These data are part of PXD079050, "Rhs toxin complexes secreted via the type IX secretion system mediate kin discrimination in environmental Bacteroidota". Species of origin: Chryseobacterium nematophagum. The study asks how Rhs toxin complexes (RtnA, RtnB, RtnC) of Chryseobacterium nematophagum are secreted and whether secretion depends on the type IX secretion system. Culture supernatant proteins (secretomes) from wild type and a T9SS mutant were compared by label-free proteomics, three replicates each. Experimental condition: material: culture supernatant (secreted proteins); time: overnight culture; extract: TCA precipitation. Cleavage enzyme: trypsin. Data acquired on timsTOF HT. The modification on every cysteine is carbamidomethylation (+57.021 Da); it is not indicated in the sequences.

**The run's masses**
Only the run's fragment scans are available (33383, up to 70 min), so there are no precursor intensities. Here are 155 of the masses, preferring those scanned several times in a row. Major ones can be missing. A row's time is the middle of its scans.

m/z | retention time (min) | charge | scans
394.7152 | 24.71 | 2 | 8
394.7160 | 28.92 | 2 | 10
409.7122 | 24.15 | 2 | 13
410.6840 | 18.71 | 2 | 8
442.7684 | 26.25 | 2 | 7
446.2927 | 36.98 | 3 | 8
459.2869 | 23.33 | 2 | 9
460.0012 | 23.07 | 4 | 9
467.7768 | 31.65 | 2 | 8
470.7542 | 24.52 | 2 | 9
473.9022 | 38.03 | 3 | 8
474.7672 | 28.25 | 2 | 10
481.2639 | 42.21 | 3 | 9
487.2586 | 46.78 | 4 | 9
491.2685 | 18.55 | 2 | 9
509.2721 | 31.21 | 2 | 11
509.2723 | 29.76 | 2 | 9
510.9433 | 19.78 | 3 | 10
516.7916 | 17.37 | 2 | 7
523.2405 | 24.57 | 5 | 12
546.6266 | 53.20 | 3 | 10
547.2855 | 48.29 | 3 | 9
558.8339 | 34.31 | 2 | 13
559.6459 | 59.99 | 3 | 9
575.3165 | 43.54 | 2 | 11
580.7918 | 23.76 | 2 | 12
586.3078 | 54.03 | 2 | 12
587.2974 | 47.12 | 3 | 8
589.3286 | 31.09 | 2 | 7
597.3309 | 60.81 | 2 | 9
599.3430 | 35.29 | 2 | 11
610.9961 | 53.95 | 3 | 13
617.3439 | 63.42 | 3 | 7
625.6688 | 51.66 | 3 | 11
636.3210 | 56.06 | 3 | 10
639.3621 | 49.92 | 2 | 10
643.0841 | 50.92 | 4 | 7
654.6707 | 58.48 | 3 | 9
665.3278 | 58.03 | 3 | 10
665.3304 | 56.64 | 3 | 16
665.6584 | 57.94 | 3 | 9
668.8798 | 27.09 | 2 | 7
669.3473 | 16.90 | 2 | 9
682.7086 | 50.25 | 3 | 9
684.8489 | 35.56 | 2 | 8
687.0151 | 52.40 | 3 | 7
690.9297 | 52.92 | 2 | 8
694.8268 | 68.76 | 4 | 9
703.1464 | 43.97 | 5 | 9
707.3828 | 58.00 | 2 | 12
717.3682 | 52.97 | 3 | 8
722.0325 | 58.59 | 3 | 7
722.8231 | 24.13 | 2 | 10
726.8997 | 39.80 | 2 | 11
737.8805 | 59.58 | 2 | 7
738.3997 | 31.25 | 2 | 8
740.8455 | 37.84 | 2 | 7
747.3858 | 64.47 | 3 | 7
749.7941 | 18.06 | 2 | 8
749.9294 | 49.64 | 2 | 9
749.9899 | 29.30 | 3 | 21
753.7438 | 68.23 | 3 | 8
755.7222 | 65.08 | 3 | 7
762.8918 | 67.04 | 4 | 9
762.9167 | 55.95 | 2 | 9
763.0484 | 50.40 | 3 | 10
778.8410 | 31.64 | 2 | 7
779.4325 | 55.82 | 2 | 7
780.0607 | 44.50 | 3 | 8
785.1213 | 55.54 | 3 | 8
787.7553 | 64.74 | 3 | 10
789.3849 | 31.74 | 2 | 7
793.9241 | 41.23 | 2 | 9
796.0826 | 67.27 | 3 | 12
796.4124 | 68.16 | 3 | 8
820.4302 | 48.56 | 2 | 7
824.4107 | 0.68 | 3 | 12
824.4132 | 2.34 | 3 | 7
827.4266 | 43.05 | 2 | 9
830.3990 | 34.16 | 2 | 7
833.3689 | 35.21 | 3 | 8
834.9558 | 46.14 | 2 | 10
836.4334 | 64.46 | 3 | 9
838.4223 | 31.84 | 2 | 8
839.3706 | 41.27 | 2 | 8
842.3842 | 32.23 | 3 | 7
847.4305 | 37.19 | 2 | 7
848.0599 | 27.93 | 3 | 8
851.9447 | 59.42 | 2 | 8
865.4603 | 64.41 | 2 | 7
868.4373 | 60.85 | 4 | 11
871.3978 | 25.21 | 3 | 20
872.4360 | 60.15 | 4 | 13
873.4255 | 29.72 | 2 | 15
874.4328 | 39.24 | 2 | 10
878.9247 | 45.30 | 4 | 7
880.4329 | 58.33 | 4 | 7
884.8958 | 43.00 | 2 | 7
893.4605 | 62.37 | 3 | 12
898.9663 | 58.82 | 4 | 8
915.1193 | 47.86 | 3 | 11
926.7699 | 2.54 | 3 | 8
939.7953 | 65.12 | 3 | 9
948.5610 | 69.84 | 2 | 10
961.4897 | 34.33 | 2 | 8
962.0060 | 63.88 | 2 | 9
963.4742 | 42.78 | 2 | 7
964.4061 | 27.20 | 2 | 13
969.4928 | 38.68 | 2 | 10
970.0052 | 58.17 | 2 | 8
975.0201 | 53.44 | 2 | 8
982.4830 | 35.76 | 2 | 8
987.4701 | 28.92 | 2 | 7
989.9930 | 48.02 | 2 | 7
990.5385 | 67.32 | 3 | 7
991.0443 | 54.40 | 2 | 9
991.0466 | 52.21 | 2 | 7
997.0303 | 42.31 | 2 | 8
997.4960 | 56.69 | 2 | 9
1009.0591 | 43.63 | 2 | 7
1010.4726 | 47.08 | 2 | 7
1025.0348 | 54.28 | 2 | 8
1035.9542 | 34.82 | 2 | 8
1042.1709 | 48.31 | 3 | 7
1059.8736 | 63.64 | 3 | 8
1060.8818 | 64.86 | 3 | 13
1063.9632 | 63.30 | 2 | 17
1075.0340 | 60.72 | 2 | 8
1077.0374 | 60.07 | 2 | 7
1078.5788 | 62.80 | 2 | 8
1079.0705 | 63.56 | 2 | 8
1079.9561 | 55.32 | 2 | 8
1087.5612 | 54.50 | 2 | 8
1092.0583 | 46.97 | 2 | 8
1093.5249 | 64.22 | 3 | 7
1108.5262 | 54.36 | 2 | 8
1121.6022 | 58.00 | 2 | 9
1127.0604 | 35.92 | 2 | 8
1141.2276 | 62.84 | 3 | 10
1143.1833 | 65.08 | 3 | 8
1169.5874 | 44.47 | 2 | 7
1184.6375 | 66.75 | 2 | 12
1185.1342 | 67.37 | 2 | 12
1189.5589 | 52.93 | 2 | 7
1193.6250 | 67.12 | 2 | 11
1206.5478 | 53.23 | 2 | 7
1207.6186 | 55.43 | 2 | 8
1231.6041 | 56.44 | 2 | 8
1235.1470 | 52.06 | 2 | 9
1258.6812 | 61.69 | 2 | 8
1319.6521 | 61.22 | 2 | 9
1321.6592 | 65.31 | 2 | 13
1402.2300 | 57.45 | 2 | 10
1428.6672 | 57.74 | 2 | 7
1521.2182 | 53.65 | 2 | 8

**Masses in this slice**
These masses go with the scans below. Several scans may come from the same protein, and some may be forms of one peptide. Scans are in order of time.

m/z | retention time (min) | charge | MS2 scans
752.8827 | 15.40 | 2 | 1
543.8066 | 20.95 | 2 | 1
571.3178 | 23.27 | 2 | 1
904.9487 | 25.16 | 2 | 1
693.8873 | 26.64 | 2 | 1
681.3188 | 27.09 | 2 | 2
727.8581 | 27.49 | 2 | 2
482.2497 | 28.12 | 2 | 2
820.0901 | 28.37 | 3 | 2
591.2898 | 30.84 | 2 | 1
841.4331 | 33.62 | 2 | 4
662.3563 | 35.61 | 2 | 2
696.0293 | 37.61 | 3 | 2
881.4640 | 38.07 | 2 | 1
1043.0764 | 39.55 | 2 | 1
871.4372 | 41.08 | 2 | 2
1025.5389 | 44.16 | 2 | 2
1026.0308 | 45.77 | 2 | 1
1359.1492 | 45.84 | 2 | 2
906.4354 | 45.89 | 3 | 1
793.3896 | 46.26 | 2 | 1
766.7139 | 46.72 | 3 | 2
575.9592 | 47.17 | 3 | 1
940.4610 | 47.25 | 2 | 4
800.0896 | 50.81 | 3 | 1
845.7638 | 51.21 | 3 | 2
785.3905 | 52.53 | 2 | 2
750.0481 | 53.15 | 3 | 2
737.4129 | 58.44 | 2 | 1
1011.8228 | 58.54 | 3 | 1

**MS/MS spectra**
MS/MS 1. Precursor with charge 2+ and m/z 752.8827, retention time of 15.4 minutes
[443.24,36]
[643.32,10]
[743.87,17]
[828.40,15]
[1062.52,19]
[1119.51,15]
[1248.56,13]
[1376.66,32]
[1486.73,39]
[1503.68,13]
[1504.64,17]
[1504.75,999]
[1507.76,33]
Proposed sequence: KKEYQNAAEPGNR, probable
From: T9SS C-terminal target domain-containing protein (D1632_07340, A0A3M7LA58)
Peak assignments:
1504.75,precursor
443.24,y4
1376.66,y12
1062.52,b9
743.87,precursor-18^2
828.40,y8
1119.51,y10
1248.56,y11
643.32,y6

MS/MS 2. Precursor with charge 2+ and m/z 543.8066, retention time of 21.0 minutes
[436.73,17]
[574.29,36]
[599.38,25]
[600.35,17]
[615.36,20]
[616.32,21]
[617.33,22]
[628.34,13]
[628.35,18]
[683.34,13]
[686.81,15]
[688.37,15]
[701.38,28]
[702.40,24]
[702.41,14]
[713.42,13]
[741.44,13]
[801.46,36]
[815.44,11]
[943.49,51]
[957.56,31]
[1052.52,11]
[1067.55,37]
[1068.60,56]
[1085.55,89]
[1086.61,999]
Proposed sequence: ERVSGVLNGR, probable
From: Fibrobacter succinogenes major paralogous domain-containing protein (D1632_15975, A0A3M7LC58)
Peak assignments:
1086.61,precursor
801.46,y8
957.56,y9
615.36,y6
628.34,b6

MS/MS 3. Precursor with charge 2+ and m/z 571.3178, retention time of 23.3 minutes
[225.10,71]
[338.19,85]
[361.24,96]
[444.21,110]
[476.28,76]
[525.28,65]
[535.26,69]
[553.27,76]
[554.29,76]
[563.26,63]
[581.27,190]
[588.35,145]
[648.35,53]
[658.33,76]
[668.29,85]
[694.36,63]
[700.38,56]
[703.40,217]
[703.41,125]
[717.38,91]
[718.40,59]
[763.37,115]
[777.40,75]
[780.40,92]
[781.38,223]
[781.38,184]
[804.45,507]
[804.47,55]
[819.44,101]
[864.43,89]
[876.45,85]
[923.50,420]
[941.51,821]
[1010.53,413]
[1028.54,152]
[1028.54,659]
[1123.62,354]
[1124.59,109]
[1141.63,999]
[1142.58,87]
Proposed sequence: ISHTNIDLTK, secure
From: Bifunctional NAD pyrophosphatase/5'-nucleotidase (D1632_15835, A0A3M7L8C7)
Peak assignments:
1141.63,precursor
941.51,y8
804.45,y7
923.50,y8-18
1010.53,y9-18
703.40,y6
781.38,b7
1028.54,y9
763.37,b7-18
444.21,internal TNID
361.24,y3
876.45,b8-18
338.19,b3
553.27,b5
476.28,y4
225.10,internal SH
535.26,b5-18
525.28,a5
648.35,b6-18

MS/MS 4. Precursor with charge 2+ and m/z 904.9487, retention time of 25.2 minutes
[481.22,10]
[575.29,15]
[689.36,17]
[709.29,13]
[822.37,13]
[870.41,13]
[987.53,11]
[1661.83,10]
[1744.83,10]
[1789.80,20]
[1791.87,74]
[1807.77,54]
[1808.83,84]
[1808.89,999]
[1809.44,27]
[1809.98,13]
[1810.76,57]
Proposed sequence: AGENHAEINAINSVQNK, uncertain
From: Riboflavin biosynthesis protein RibD (ribD, A0A3M7LDQ0), if the peptide is right
Peak assignments:
1808.89,precursor
689.36,y6
709.29,b7
822.37,b8
987.53,y9

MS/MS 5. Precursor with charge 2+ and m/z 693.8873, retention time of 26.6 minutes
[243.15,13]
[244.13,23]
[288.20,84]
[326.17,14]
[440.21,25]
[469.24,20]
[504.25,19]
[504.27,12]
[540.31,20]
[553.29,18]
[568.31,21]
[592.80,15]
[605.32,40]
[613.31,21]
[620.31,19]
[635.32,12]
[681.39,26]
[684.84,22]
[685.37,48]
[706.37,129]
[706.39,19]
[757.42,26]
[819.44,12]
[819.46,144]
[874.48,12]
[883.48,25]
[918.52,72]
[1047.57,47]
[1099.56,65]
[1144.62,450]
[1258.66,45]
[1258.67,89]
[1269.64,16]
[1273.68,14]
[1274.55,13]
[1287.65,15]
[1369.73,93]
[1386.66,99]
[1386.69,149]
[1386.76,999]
Proposed sequence: KNPEVITTTDIR, secure
From: Bifunctional NAD pyrophosphatase/5'-nucleotidase (D1632_15835, A0A3M7L8C7)
Peak assignments:
1386.76,precursor
1144.62,y10
819.46,y7
706.37,y6
288.20,y2
918.52,y8
1099.56,b10
685.37,precursor-17^2
1047.57,y9
1258.66,y11
605.32,y5
681.39,b6
440.21,internal NPEV
883.48,b8
568.31,b5
540.31,a5
469.24,b4
326.17,internal PEV
243.15,b2
504.27,y4

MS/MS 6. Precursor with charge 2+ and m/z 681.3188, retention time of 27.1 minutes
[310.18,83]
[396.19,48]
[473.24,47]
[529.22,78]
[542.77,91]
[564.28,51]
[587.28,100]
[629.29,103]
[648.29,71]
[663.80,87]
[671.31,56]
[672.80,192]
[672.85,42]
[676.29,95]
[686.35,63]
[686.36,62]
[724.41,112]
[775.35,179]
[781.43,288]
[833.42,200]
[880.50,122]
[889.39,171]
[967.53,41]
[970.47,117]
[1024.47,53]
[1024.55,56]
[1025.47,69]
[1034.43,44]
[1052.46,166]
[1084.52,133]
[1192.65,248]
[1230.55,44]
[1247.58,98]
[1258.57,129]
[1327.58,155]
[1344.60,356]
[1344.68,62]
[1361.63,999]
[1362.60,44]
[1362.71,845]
Proposed sequence: NYNHFVNYYK, secure
From: PglZ domain-containing protein (D1632_06725, A0A3M7LCT1)
Peak assignments:
1361.63,precursor
833.42,y6
672.80,precursor-17^2
775.35,b6
889.39,b7
1052.46,b8
1084.52,y8
970.47,y7
587.28,y4
1247.58,y9
676.29,b5
542.77,y8^2
310.18,y2
529.22,b4
648.29,a5
1025.47,a8 isotope
686.35,y5
1024.47,a8
473.24,y3
1230.55,y9-17

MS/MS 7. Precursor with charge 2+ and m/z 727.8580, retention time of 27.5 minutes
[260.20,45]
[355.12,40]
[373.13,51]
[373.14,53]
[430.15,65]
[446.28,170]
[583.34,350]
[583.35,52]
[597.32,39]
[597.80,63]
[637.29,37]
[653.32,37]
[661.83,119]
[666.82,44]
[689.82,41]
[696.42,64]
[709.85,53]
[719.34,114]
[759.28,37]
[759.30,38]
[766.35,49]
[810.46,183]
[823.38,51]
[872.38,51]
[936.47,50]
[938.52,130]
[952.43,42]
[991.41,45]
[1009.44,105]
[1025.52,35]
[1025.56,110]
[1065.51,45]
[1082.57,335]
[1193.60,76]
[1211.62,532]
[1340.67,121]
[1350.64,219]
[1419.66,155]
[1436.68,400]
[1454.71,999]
Proposed sequence: NEEGSQNIHWIK, secure
From: M1 family peptidase (D1632_02925, A0A3M7LHB6)
Peak assignments:
1454.71,precursor
1211.62,y10
583.34,y4
1082.57,y9
810.46,y6
446.28,y3
938.52,y7
1340.67,y11
661.83,y11-18^2
719.34,precursor-17^2
1025.56,y8
1009.44,b9
1193.60,y10-18
430.15,b4
696.42,y5
597.80,y10-17^2
373.13,b3
872.38,b8
260.20,y2
355.12,b3-18
759.28,b7

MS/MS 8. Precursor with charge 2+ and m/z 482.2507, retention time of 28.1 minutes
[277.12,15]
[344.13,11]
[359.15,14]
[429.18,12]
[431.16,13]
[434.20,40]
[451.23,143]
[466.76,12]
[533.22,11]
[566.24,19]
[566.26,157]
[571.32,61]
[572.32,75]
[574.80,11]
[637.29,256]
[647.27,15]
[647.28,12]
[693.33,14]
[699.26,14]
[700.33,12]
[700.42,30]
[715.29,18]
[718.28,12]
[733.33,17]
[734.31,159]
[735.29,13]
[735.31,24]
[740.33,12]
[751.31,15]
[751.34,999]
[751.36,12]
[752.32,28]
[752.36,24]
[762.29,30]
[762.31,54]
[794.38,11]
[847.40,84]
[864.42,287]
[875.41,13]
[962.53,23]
Proposed sequence: VLNADFER, secure
From: PglZ domain-containing protein (D1632_06725, A0A3M7LCT1)
Peak assignments:
751.34,y6
864.42,y7
637.29,y5
734.31,y6-17
566.26,y4
451.23,y3
847.40,y7-17
434.20,y3-17
277.12,internal FE

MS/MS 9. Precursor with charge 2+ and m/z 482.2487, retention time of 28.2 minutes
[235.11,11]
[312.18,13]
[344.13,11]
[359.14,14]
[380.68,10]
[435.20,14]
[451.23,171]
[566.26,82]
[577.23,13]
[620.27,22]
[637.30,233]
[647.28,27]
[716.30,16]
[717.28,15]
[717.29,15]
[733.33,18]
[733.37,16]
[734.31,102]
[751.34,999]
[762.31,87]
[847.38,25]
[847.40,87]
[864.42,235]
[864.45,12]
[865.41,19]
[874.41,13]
The same precursor as scan 8 and at about the same time. Recurring here: that scan's y3, y4, y5, y6 and y7.
Proposed sequence: VLNADFER, secure
From: PglZ domain-containing protein (D1632_06725, A0A3M7LCT1)
Peak assignments:
751.34,y6
864.42,y7
637.30,y5
451.23,y3
734.31,y6-17
847.40,y7-17
566.26,y4
620.27,y5-17
733.33,y6-18

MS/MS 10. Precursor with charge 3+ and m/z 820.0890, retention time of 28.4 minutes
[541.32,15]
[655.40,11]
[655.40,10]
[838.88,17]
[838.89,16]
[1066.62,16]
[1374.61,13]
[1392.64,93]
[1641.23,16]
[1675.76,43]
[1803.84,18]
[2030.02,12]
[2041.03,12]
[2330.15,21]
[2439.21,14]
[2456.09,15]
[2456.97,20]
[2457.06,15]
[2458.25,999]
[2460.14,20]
Proposed sequence: no reliable match

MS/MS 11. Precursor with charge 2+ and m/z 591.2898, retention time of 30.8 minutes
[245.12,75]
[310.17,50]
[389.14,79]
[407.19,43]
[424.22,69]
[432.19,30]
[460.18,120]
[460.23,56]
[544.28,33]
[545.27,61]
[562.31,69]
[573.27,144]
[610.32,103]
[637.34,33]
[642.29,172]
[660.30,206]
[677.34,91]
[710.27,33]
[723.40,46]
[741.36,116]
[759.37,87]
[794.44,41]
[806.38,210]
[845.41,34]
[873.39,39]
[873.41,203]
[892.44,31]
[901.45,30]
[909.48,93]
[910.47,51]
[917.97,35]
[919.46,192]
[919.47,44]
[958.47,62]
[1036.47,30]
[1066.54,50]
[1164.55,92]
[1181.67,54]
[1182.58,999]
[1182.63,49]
Proposed sequence: DFLEDQMKR, secure
From: PglZ domain-containing protein (D1632_06725, A0A3M7LCT1)
Peak assignments:
806.38,y6
677.34,y5
562.31,y4
460.23,y7^2
1066.54,y8
919.47,y7
901.45,y7-18

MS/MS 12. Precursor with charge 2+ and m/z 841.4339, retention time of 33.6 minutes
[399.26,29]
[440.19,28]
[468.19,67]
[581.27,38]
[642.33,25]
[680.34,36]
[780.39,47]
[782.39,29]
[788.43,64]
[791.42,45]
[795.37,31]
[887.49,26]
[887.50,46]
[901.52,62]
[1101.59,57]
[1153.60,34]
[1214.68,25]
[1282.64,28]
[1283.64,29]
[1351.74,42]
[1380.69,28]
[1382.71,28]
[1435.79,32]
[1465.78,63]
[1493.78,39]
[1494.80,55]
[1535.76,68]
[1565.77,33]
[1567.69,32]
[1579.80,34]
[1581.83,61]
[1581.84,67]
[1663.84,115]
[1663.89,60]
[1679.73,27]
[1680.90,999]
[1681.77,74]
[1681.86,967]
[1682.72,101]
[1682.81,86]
Proposed sequence: TDNHIVDQLIRDDK, probable
From: PglZ domain-containing protein (D1632_06725, A0A3M7LCT1)
Peak assignments:
1681.86,precursor
1535.76,b13
468.19,b4
1465.78,y12
1101.59,y9
887.50,y7
1351.74,y11
581.27,b5
680.34,b6
795.37,b7
782.39,y13-17^2
440.19,a4
1214.68,y10

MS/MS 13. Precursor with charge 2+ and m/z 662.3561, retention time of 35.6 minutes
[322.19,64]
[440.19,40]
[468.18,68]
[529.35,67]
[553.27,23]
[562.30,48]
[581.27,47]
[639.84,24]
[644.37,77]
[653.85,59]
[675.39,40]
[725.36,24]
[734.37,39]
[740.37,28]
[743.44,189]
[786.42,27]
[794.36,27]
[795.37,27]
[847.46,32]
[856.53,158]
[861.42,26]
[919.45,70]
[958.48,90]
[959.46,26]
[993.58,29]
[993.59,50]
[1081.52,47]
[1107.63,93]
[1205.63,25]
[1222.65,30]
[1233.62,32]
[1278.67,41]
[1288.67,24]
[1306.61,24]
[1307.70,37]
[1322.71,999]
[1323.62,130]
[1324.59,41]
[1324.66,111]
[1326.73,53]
Against scan 12, the neutral mass is about 358.16 Da lighter. The peaks in common include that scan's b4, b5 and b7. Shifted by that mass: scan 12's y7 to 529.35 (y4 here), y9 to 743.44 (y6 here), y10 to 856.53 (y7 here), y11 to 993.58 (y8 here), y12 to 1107.63 (y9 here).
Proposed sequence: TDNHIVDQLIR, secure
From: PglZ domain-containing protein (D1632_06725, A0A3M7LCT1)
Peak assignments:
743.44,y6
856.53,y7
1107.63,y9
644.37,y5
468.18,b4
529.35,y4
653.85,precursor-17^2
581.27,b5
440.19,a4
1222.65,y10
993.58,y8
795.37,b7
1205.63,y10-17
553.27,a5

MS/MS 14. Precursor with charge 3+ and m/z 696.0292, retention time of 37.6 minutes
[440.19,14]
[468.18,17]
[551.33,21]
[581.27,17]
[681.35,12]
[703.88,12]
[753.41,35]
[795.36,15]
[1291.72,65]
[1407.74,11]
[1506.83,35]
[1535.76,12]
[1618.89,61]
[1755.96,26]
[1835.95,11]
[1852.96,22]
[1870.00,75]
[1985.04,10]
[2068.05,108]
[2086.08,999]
Relative to scan 12, this peptide measures about 404.21 Da heavier. The peaks in common include scan 12's b4, b5, b7 and b13. Shifted by that mass: that scan's y7 to 1291.72 (y10 here), y10 to 1618.89 (y13 here), y11 to 1755.96 (y14 here), y12 to 1870.00 (y15 here).
Proposed sequence: TDNHIVDQLIRDDKTFR, secure
From: PglZ domain-containing protein (D1632_06725, A0A3M7LCT1)
Peak assignments:
2086.08,precursor
1870.00,y15
1291.72,y10
1618.89,y13
753.41,y12^2
1755.96,y14
1852.96,y15-17
551.33,y4
468.18,b4
581.27,b5
795.36,b7
440.19,a4
703.88,y11^2
1535.76,b13
1985.04,y16

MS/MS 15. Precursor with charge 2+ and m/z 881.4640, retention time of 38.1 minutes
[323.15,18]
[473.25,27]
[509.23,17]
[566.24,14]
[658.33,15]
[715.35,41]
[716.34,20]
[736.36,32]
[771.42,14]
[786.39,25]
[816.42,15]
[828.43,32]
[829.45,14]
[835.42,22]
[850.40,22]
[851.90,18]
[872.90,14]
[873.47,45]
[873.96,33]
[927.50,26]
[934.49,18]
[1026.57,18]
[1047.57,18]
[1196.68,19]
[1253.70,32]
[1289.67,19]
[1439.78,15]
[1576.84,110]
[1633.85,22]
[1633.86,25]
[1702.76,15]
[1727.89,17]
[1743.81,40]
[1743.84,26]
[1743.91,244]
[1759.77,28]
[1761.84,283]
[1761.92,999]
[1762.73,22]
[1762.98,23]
Proposed sequence: QGHWGGLVVLGNAPSNR, secure
From: T9SS C-terminal target domain-containing protein (D1632_07340, A0A3M7LA58)
Peak assignments:
1761.92,precursor
1576.84,y15
715.35,y7
1253.70,y13
736.36,b7
828.43,y8
473.25,y4
927.50,y9
1633.86,y16
835.42,b8
1196.68,y12
1289.67,b13
934.49,b9
1047.57,b10
323.15,b3
1026.57,y10
509.23,b4
1439.78,y14
658.33,y6
566.24,b5

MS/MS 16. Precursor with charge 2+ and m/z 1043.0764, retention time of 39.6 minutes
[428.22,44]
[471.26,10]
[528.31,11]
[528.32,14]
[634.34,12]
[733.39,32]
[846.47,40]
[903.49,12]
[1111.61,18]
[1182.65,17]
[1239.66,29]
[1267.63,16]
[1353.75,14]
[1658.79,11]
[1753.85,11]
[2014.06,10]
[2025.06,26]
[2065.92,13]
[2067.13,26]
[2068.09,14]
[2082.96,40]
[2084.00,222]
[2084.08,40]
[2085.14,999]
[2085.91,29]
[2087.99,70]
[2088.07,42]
Proposed sequence: INKDYVIGAGGILENPQGVK, probable
From: M1 family peptidase (D1632_02925, A0A3M7LHB6)
Peak assignments:
2085.14,precursor
846.47,b7
733.39,b6
1239.66,y13
1111.61,y11
1182.65,y12
528.32,y5
903.49,b8
471.26,b4

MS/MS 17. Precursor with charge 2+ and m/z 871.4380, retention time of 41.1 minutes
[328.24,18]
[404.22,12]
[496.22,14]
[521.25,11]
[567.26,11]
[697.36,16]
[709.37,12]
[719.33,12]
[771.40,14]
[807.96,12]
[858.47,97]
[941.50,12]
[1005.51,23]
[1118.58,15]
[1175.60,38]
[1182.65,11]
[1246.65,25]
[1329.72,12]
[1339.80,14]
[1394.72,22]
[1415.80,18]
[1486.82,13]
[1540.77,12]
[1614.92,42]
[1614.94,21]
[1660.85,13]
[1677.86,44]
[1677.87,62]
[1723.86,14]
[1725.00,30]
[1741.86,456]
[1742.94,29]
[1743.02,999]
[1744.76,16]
Proposed sequence: NSFFAGLM[Oxidation]PSEIEKR, probable
From: PglZ domain-containing protein (D1632_06725, A0A3M7LCT1)
Peak assignments:
1741.86,precursor
858.47,y7
1175.60,y10
1246.65,y11
1005.51,y8
697.36,y12^2
1118.58,y9
496.22,b4
1329.72,y12-64
941.50,y8-64
1540.77,y13
567.26,b5
1182.65,y11-64

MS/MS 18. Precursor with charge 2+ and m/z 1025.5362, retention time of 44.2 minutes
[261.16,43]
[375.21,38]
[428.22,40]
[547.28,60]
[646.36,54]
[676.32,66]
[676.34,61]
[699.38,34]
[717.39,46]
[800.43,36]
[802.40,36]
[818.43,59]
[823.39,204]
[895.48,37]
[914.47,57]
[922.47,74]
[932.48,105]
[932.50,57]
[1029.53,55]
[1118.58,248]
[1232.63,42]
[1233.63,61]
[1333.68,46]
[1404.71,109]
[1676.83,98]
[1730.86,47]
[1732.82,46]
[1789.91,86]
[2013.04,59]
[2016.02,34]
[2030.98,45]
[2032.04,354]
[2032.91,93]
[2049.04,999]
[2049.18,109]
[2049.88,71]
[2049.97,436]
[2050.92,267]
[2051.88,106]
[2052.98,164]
Proposed sequence: IFINGTATNPVVFEGTQNK, secure
From: T9SS C-terminal target domain-containing protein (D1632_07340, A0A3M7LA58)
Peak assignments:
1118.58,y10
823.39,y7
1404.71,y13
932.48,b9
1676.83,y16
1789.91,b17
922.47,y8
676.32,y6
1233.63,y11 isotope
547.28,y5
818.43,b8
914.47,b9-18
1029.53,b10
646.36,b6
717.39,b7
1333.68,y12
261.16,b2
1232.63,y11
375.21,internal FIN
800.43,b8-18
699.38,b7-18

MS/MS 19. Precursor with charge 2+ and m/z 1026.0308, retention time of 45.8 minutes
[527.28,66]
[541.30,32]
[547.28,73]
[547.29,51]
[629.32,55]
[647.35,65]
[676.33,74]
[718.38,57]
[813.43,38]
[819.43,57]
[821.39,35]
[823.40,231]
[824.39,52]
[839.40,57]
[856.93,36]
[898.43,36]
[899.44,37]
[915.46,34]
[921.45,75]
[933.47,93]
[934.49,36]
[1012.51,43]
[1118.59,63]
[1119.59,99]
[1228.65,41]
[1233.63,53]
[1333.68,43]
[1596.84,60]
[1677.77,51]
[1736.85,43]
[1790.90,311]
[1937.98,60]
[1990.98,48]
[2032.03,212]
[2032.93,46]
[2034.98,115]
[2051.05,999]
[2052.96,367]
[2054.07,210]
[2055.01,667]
Relative to scan 18, this peptide measures about 0.99 Da heavier. Recurring here: that scan's y5, y6, y7, y10 and y12. Shifted by that mass: scan 18's b6 to 647.35, b7 to 718.38, b8 to 819.43, b9 to 933.47, b17 to 1790.90.
Proposed sequence: IFIN[Deamidated]GTATNPVVFEGTQNK, probable
From: T9SS C-terminal target domain-containing protein (D1632_07340, A0A3M7LA58)
Peak assignments:
2051.05,precursor
1790.90,b17
823.40,y7
933.47,b9
676.33,y6
547.28,y5
647.35,b6
1118.59,y10
1937.98,y18
718.38,b7
819.43,b8
839.40,y16^2
629.32,b6-18
1333.68,y12
1012.51,b10-18
1228.65,b12
915.46,b9-18

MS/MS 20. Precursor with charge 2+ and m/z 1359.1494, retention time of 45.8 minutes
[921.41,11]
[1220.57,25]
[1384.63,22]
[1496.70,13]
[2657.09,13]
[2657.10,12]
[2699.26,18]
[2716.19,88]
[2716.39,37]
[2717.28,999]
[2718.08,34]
Proposed sequence: SASGTSTSELGELIYGGTNTADNSGSIK, uncertain
From: T9SS C-terminal target domain-containing protein (D1632_07340, A0A3M7LA58), if the peptide is right
Peak assignments:
2717.28,precursor
1220.57,b13
1384.63,y14
1496.70,b15
921.41,b10

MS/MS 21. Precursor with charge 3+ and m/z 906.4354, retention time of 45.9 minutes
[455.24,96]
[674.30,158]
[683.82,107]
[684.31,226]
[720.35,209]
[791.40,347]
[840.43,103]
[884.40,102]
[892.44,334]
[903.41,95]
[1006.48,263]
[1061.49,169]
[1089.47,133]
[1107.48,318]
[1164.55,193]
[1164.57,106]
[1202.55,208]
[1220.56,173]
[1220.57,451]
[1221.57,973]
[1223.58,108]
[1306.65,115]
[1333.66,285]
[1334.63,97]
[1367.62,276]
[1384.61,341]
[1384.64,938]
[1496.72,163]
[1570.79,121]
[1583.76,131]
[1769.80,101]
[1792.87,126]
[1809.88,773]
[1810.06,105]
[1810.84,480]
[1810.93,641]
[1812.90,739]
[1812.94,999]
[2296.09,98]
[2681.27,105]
Proposed sequence: SASGTSTSELGELIYGGTNTADNSGSIK, probable
From: T9SS C-terminal target domain-containing protein (D1632_07340, A0A3M7LA58)
Peak assignments:
1221.57,y13
1384.64,y14
791.40,y8
892.44,y9
1107.48,b12
1333.66,b14
1367.62,y14-17
1006.48,y10
684.31,y14-17^2
720.35,y7
1202.55,b13-18
1164.55,y12
1220.56,b13
1496.72,b15
1089.47,b12-18
683.82,y14-18^2
2296.09,y23-18
903.41,b10-18

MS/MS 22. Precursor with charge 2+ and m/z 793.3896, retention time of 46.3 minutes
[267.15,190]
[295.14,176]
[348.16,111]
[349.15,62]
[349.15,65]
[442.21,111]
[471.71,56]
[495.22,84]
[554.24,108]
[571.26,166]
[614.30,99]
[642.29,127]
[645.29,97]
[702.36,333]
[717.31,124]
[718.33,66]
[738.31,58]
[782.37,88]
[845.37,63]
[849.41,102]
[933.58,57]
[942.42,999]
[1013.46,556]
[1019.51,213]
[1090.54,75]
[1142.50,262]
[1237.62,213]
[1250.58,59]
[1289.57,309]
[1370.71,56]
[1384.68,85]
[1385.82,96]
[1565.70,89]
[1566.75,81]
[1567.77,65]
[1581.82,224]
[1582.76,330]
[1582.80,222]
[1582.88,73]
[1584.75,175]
Relative to scan 17, the neutral mass is about 156.10 Da lighter. Moved by the same mass: scan 17's y7 to 702.36 (y6 here), y8 to 849.41 (y7 here), y10 to 1019.51 (y9 here), y11 to 1090.54 (y10 here), y13 to 1384.68 (y12 here).
Proposed sequence: NSFFAGLM[Oxidation]PSEIEK, probable
From: PglZ domain-containing protein (D1632_06725, A0A3M7LCT1)
Peak assignments:
702.36,y6
1019.51,y9
1237.62,y11
849.41,y7
1384.68,y12
1090.54,y10
349.15,b3
Likely interfering peptide: FFFEAPQYYDEK, 2+, precursor 792.36. Ions: b2 295.14, b3 442.21, y4 554.24, b4 571.26, b5 642.29, y5 717.31, y6 845.37, y7 942.42, y8 1013.46, y9 1142.50, y10 1289.57

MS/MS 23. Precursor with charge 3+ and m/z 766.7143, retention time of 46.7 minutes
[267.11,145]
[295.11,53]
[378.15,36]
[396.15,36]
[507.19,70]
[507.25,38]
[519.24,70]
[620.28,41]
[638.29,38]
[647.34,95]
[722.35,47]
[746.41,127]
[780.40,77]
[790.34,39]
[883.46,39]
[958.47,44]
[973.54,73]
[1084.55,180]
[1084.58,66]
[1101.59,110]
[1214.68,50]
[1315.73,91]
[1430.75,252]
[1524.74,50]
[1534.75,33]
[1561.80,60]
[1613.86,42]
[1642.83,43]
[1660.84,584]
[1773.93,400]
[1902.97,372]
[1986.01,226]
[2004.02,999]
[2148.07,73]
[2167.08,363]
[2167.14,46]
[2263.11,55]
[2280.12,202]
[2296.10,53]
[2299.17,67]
Proposed sequence: MYTELTEDTLQNIVKENEK, secure
From: Thioredoxin (D1632_09925, A0A3M7LCF5)
Peak assignments:
2004.02,y17
1660.84,y14
1773.93,y15
1902.97,y16
2167.08,y18
1430.75,y12
1986.01,y17-18
267.11,a2
746.41,y6
1101.59,y9
647.34,y5
1315.73,y11
780.40,y13^2
973.54,y8
519.24,y4
507.19,b4-18
1084.58,y9-17
295.11,b2
1214.68,y10
1642.83,y14-18
620.28,b5-18
638.29,b5
507.25,internal YTEL
378.15,b3-18

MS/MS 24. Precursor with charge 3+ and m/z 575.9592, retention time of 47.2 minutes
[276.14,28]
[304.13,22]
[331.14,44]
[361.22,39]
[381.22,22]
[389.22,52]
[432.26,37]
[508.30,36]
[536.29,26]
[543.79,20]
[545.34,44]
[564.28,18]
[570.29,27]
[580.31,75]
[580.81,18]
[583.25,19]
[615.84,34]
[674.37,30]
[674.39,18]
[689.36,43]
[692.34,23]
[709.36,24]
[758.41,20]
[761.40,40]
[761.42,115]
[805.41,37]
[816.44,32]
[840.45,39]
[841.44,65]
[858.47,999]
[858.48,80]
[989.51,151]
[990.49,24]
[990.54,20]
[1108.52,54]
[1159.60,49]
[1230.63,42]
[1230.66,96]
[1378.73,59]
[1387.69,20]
Against scan 17, the neutral mass is about 16.01 Da lighter. The peaks in common include that scan's y7. Moved by the same mass, divided by the ion's charge: that scan's y8 to 989.51, y10 to 1159.60, y11 to 1230.66, y12^2 to 689.36.
Proposed sequence: NSFFAGLMPSEIEKR, secure
From: PglZ domain-containing protein (D1632_06725, A0A3M7LCT1)
Peak assignments:
858.47,y7
989.51,y8
761.42,y6
1230.66,y11
580.31,y10^2
841.44,y7-17
1159.60,y10
545.34,y4
331.14,b3-18
689.36,y12^2
840.45,y7-18
432.26,y3
615.84,y11^2
674.37,y5
276.14,internal FAG
570.29,precursor-17^3
381.22,y6^2

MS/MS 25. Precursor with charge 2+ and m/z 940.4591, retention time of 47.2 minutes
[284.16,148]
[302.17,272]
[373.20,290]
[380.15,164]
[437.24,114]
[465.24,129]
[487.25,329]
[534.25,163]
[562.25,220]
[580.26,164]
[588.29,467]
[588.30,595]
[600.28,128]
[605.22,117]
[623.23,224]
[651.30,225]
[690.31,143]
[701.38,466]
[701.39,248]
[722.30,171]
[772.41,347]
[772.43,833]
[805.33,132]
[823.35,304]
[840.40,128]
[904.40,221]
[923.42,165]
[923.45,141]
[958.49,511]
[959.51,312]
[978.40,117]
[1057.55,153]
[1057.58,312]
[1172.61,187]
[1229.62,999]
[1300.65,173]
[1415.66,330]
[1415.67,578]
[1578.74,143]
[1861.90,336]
Proposed sequence: SLTYDAGDVWAITNPEK, secure
From: PglZ domain-containing protein (D1632_06725, A0A3M7LCT1)
Peak assignments:
1229.62,y11
1415.67,y13
958.49,y8
588.29,y5
701.38,y6
772.41,y7
487.25,y4
1057.58,y9
823.35,b8
373.20,y3
302.17,b3
651.30,b6
904.40,b9-18
562.25,b5-18
1172.61,y10
1300.65,y12
580.26,b5
284.16,b3-18
690.31,b7-18
1578.74,y14
805.33,b8-18
465.24,b4
840.40,y15^2
437.24,a4

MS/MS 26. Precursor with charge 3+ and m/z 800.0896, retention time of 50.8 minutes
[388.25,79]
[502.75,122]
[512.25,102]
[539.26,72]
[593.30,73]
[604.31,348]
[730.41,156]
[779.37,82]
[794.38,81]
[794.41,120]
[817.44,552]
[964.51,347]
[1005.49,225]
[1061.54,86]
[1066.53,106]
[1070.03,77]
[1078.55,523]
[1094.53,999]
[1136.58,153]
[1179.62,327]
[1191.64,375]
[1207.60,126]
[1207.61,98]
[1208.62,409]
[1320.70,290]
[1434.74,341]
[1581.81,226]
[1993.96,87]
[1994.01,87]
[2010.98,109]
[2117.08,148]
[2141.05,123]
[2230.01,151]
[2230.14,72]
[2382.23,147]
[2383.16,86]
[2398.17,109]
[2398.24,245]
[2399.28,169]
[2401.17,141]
Proposed sequence: APIFTHSPNEIINFSDNIIQK, probable
From: Riboflavin biosynthesis protein RibD (ribD, A0A3M7LDQ0)
Peak assignments:
1094.53,b10
817.44,y7
1078.55,y9
1191.64,y10
604.31,b11^2
964.51,y8
1434.74,b13
1179.62,a11
1320.70,b12
2398.24,precursor
1581.81,b14
730.41,y6
2117.08,y18
794.41,precursor-17^3
2010.98,b18
1066.53,a10
1207.61,b11
1993.96,b18-17
1061.54,y9-17
388.25,y3
2230.14,y19
539.26,b10-17^2

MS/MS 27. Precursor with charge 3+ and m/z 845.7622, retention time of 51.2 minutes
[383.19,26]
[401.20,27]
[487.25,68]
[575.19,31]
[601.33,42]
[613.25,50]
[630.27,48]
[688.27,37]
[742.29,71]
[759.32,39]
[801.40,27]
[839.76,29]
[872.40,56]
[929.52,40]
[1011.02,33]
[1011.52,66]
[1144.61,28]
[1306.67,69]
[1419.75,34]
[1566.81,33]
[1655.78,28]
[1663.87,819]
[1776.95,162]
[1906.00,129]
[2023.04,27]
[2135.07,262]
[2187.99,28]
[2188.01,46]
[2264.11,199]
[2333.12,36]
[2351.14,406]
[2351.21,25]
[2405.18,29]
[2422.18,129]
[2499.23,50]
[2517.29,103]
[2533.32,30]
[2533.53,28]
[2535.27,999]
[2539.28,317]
Proposed sequence: LASENDEIPFLYVDAEKLPESR, secure
From: Thioredoxin (D1632_09925, A0A3M7LCF5)
Peak assignments:
2535.27,precursor
1663.87,y14
2351.14,y20
2135.07,y18
2264.11,y19
1776.95,y15
1906.00,y16
2422.18,y21
742.29,b7-17
1306.67,y11
1011.52,y17^2 isotope
872.40,b8
613.25,b6-17
630.27,b6
601.33,y5
929.52,y8
759.32,b7
2333.12,y20-18
1419.75,y12
1566.81,y13
1011.02,y17^2
839.76,precursor-18^3
401.20,b4
383.19,b4-18

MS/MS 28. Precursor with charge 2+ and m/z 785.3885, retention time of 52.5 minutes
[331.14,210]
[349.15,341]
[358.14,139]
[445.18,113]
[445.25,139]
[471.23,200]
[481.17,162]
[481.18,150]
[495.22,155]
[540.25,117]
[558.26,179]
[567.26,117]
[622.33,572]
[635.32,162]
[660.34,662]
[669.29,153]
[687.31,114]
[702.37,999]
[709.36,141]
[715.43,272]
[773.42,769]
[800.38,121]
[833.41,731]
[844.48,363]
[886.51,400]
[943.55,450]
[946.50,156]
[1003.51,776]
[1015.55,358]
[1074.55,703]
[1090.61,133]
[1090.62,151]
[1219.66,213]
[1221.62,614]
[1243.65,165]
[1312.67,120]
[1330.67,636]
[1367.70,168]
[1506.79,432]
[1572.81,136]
Compared with scan 22, the neutral mass is about 16.00 Da lighter. Recurring here: scan 22's b3 and y6. Shifted by that mass: scan 22's y7 to 833.41, y9 to 1003.51, y10 to 1074.55, y11 to 1221.62.
Proposed sequence: NSFFAGLMPSEIEK, probable
From: PglZ domain-containing protein (D1632_06725, A0A3M7LCT1)
Peak assignments:
702.37,y6
1003.51,y9
833.41,y7
1074.55,y10
1221.62,y11
349.15,b3
331.14,b3-18
946.50,y8
567.26,b5
445.18,internal MPSE
Likely interfering peptide: FGM[Oxidation]EFVELNELVK, 2+, precursor 785.89. Ions: b4 481.18, y6 715.43, y7 844.48, y8 943.55, y9 1090.61, y10 1219.66

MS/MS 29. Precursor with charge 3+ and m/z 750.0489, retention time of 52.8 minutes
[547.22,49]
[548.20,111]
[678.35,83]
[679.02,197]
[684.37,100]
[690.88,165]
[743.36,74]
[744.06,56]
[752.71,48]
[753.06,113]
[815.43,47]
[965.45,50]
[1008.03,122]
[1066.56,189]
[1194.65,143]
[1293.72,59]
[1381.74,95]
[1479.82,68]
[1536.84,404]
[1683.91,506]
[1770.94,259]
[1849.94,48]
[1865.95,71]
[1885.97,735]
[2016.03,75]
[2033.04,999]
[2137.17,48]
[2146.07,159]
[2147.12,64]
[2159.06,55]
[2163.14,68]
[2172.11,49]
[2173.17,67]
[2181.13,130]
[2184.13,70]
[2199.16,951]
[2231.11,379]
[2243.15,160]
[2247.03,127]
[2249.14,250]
Proposed sequence: unknown
Part of the spectrum fits: TNFNSFGVSVKPGLDYFLNK, 3+, precursor 749.72. Ions: y5 684.37, y9 1066.56, y10 1194.65, y11 1293.72, y13 1479.82, y14 1536.84, y15 1683.91, y16 1770.94

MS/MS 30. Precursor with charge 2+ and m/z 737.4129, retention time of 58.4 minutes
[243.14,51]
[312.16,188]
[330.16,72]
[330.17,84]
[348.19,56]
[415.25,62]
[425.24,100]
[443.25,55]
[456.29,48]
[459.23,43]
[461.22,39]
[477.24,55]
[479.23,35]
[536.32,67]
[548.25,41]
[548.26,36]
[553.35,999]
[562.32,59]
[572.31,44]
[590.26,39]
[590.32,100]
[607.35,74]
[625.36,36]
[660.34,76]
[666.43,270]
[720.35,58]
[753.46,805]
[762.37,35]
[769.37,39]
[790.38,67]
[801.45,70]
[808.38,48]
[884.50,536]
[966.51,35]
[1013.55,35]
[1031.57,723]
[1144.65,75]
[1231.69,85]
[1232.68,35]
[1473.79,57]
Proposed sequence: IESIFMSLPPIAR, secure
From: coproporphyrinogen oxidase (D1632_01570, A0A3M7LDT3)
Peak assignments:
553.35,y5
753.46,y7
1031.57,y9
884.50,y8
666.43,y6
312.16,b3-18
425.24,b4-18
590.32,b5
1231.69,y11
330.17,b3
1144.65,y10
790.38,b7-18
536.32,y5-17
562.32,a5
348.19,internal SIF
477.24,internal ESIF
443.25,b4
243.14,b2
456.29,y4
572.31,b5-18
479.23,internal SIFM

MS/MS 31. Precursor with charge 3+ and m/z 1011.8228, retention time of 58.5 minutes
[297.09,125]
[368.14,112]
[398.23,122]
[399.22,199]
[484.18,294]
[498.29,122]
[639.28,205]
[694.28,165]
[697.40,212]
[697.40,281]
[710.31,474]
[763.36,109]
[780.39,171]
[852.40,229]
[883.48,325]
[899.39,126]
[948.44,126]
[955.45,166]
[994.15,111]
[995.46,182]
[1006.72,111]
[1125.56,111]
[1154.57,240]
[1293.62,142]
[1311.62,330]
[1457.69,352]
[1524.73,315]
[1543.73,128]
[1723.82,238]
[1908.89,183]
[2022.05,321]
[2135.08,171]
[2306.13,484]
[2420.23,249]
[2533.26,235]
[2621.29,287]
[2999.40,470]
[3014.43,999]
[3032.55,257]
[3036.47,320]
Proposed sequence: QGNNSNLGNLLADYTFDGANAWAQTHLK, probable
From: Bifunctional NAD pyrophosphatase/5'-nucleotidase (D1632_15835, A0A3M7L8C7)
Peak assignments:
2306.13,y21
1457.69,b14-17
1311.62,b13
883.48,y7
484.18,b5-17
2533.26,y23
697.40,y6
1908.89,y17
995.46,b10-17
780.39,y14^2
2135.08,y19
1293.62,b13-18
899.39,b9
1125.56,b11

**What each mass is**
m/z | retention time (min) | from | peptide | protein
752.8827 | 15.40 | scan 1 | KKEYQNAAEPGNR | T9SS C-terminal target domain-containing protein (A0A3M7LA58)
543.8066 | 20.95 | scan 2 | ERVSGVLNGR | Fibrobacter succinogenes major paralogous domain-containing protein (A0A3M7LC58)
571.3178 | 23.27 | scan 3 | ISHTNIDLTK | Bifunctional NAD pyrophosphatase/5'-nucleotidase (A0A3M7L8C7)
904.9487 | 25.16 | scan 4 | AGENHAEINAINSVQNK (uncertain) | ribD, if the peptide is right
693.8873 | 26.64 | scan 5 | KNPEVITTTDIR | Bifunctional NAD pyrophosphatase/5'-nucleotidase (A0A3M7L8C7)
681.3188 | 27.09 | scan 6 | NYNHFVNYYK | PglZ domain-containing protein (A0A3M7LCT1)
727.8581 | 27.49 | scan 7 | NEEGSQNIHWIK | M1 family peptidase (A0A3M7LHB6)
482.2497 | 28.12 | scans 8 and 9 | VLNADFER | PglZ domain-containing protein (A0A3M7LCT1)
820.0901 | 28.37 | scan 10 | unknown | -
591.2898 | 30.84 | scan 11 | DFLEDQMKR | PglZ domain-containing protein (A0A3M7LCT1)
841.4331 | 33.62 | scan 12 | TDNHIVDQLIRDDK | PglZ domain-containing protein (A0A3M7LCT1)
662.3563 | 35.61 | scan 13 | TDNHIVDQLIR | PglZ domain-containing protein (A0A3M7LCT1)
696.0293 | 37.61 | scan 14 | TDNHIVDQLIRDDKTFR | PglZ domain-containing protein (A0A3M7LCT1)
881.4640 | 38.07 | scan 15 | QGHWGGLVVLGNAPSNR | T9SS C-terminal target domain-containing protein (A0A3M7LA58)
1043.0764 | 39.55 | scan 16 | INKDYVIGAGGILENPQGVK | M1 family peptidase (A0A3M7LHB6)
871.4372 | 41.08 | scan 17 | NSFFAGLM[Oxidation]PSEIEKR | PglZ domain-containing protein (A0A3M7LCT1)
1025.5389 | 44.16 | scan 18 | IFINGTATNPVVFEGTQNK | T9SS C-terminal target domain-containing protein (A0A3M7LA58)
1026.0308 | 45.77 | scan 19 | IFIN[Deamidated]GTATNPVVFEGTQNK | T9SS C-terminal target domain-containing protein (A0A3M7LA58)
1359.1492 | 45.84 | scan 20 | SASGTSTSELGELIYGGTNTADNSGSIK (uncertain) | T9SS C-terminal target domain-containing protein (A0A3M7LA58), if the peptide is right
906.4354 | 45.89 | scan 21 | SASGTSTSELGELIYGGTNTADNSGSIK | T9SS C-terminal target domain-containing protein (A0A3M7LA58)
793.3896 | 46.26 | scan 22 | NSFFAGLM[Oxidation]PSEIEK | PglZ domain-containing protein (A0A3M7LCT1)
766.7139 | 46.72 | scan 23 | MYTELTEDTLQNIVKENEK | Thioredoxin (A0A3M7LCF5)
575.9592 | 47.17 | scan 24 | NSFFAGLMPSEIEKR | PglZ domain-containing protein (A0A3M7LCT1)
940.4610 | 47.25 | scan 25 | SLTYDAGDVWAITNPEK | PglZ domain-containing protein (A0A3M7LCT1)
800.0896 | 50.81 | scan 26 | APIFTHSPNEIINFSDNIIQK | ribD
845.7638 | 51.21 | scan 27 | LASENDEIPFLYVDAEKLPESR | Thioredoxin (A0A3M7LCF5)
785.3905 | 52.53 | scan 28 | NSFFAGLMPSEIEK | PglZ domain-containing protein (A0A3M7LCT1)
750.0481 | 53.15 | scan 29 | unknown | -
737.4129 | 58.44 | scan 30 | IESIFMSLPPIAR | coproporphyrinogen oxidase (A0A3M7LDT3)
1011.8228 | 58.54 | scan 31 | QGNNSNLGNLLADYTFDGANAWAQTHLK | Bifunctional NAD pyrophosphatase/5'-nucleotidase (A0A3M7L8C7)

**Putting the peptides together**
- Scans 1, 15, 18, 19 and 21: 4 peptides of T9SS C-terminal target domain-containing protein (D1632_07340, A0A3M7LA58). These scans cover residues 100-163 and 247-259 of its 399 residues. Scan 20 may belong here too.
- Scans 3, 5 and 31: 3 peptides of Bifunctional NAD pyrophosphatase/5'-nucleotidase (D1632_15835, A0A3M7L8C7). These scans cover residues 66-103 and 234-245 of its 252 residues.
- Scans 6, 8, 9, 11, 12, 13, 14, 17, 22, 24, 25 and 28: 9 peptides of PglZ domain-containing protein (D1632_06725, A0A3M7LCT1). These scans cover residues 272-286, 306-314, 327-334, 364-380, 440-456 and 482-491 of its 514 residues.
- Scans 7 and 16: 2 peptides of M1 family peptidase (D1632_02925, A0A3M7LHB6). These scans cover residues 106-117 and 213-232 of its 612 residues.
- Scans 23 and 27: 2 peptides of Thioredoxin (D1632_09925, A0A3M7LCF5). These scans cover residues 1-19 and 42-63 of its 101 residues.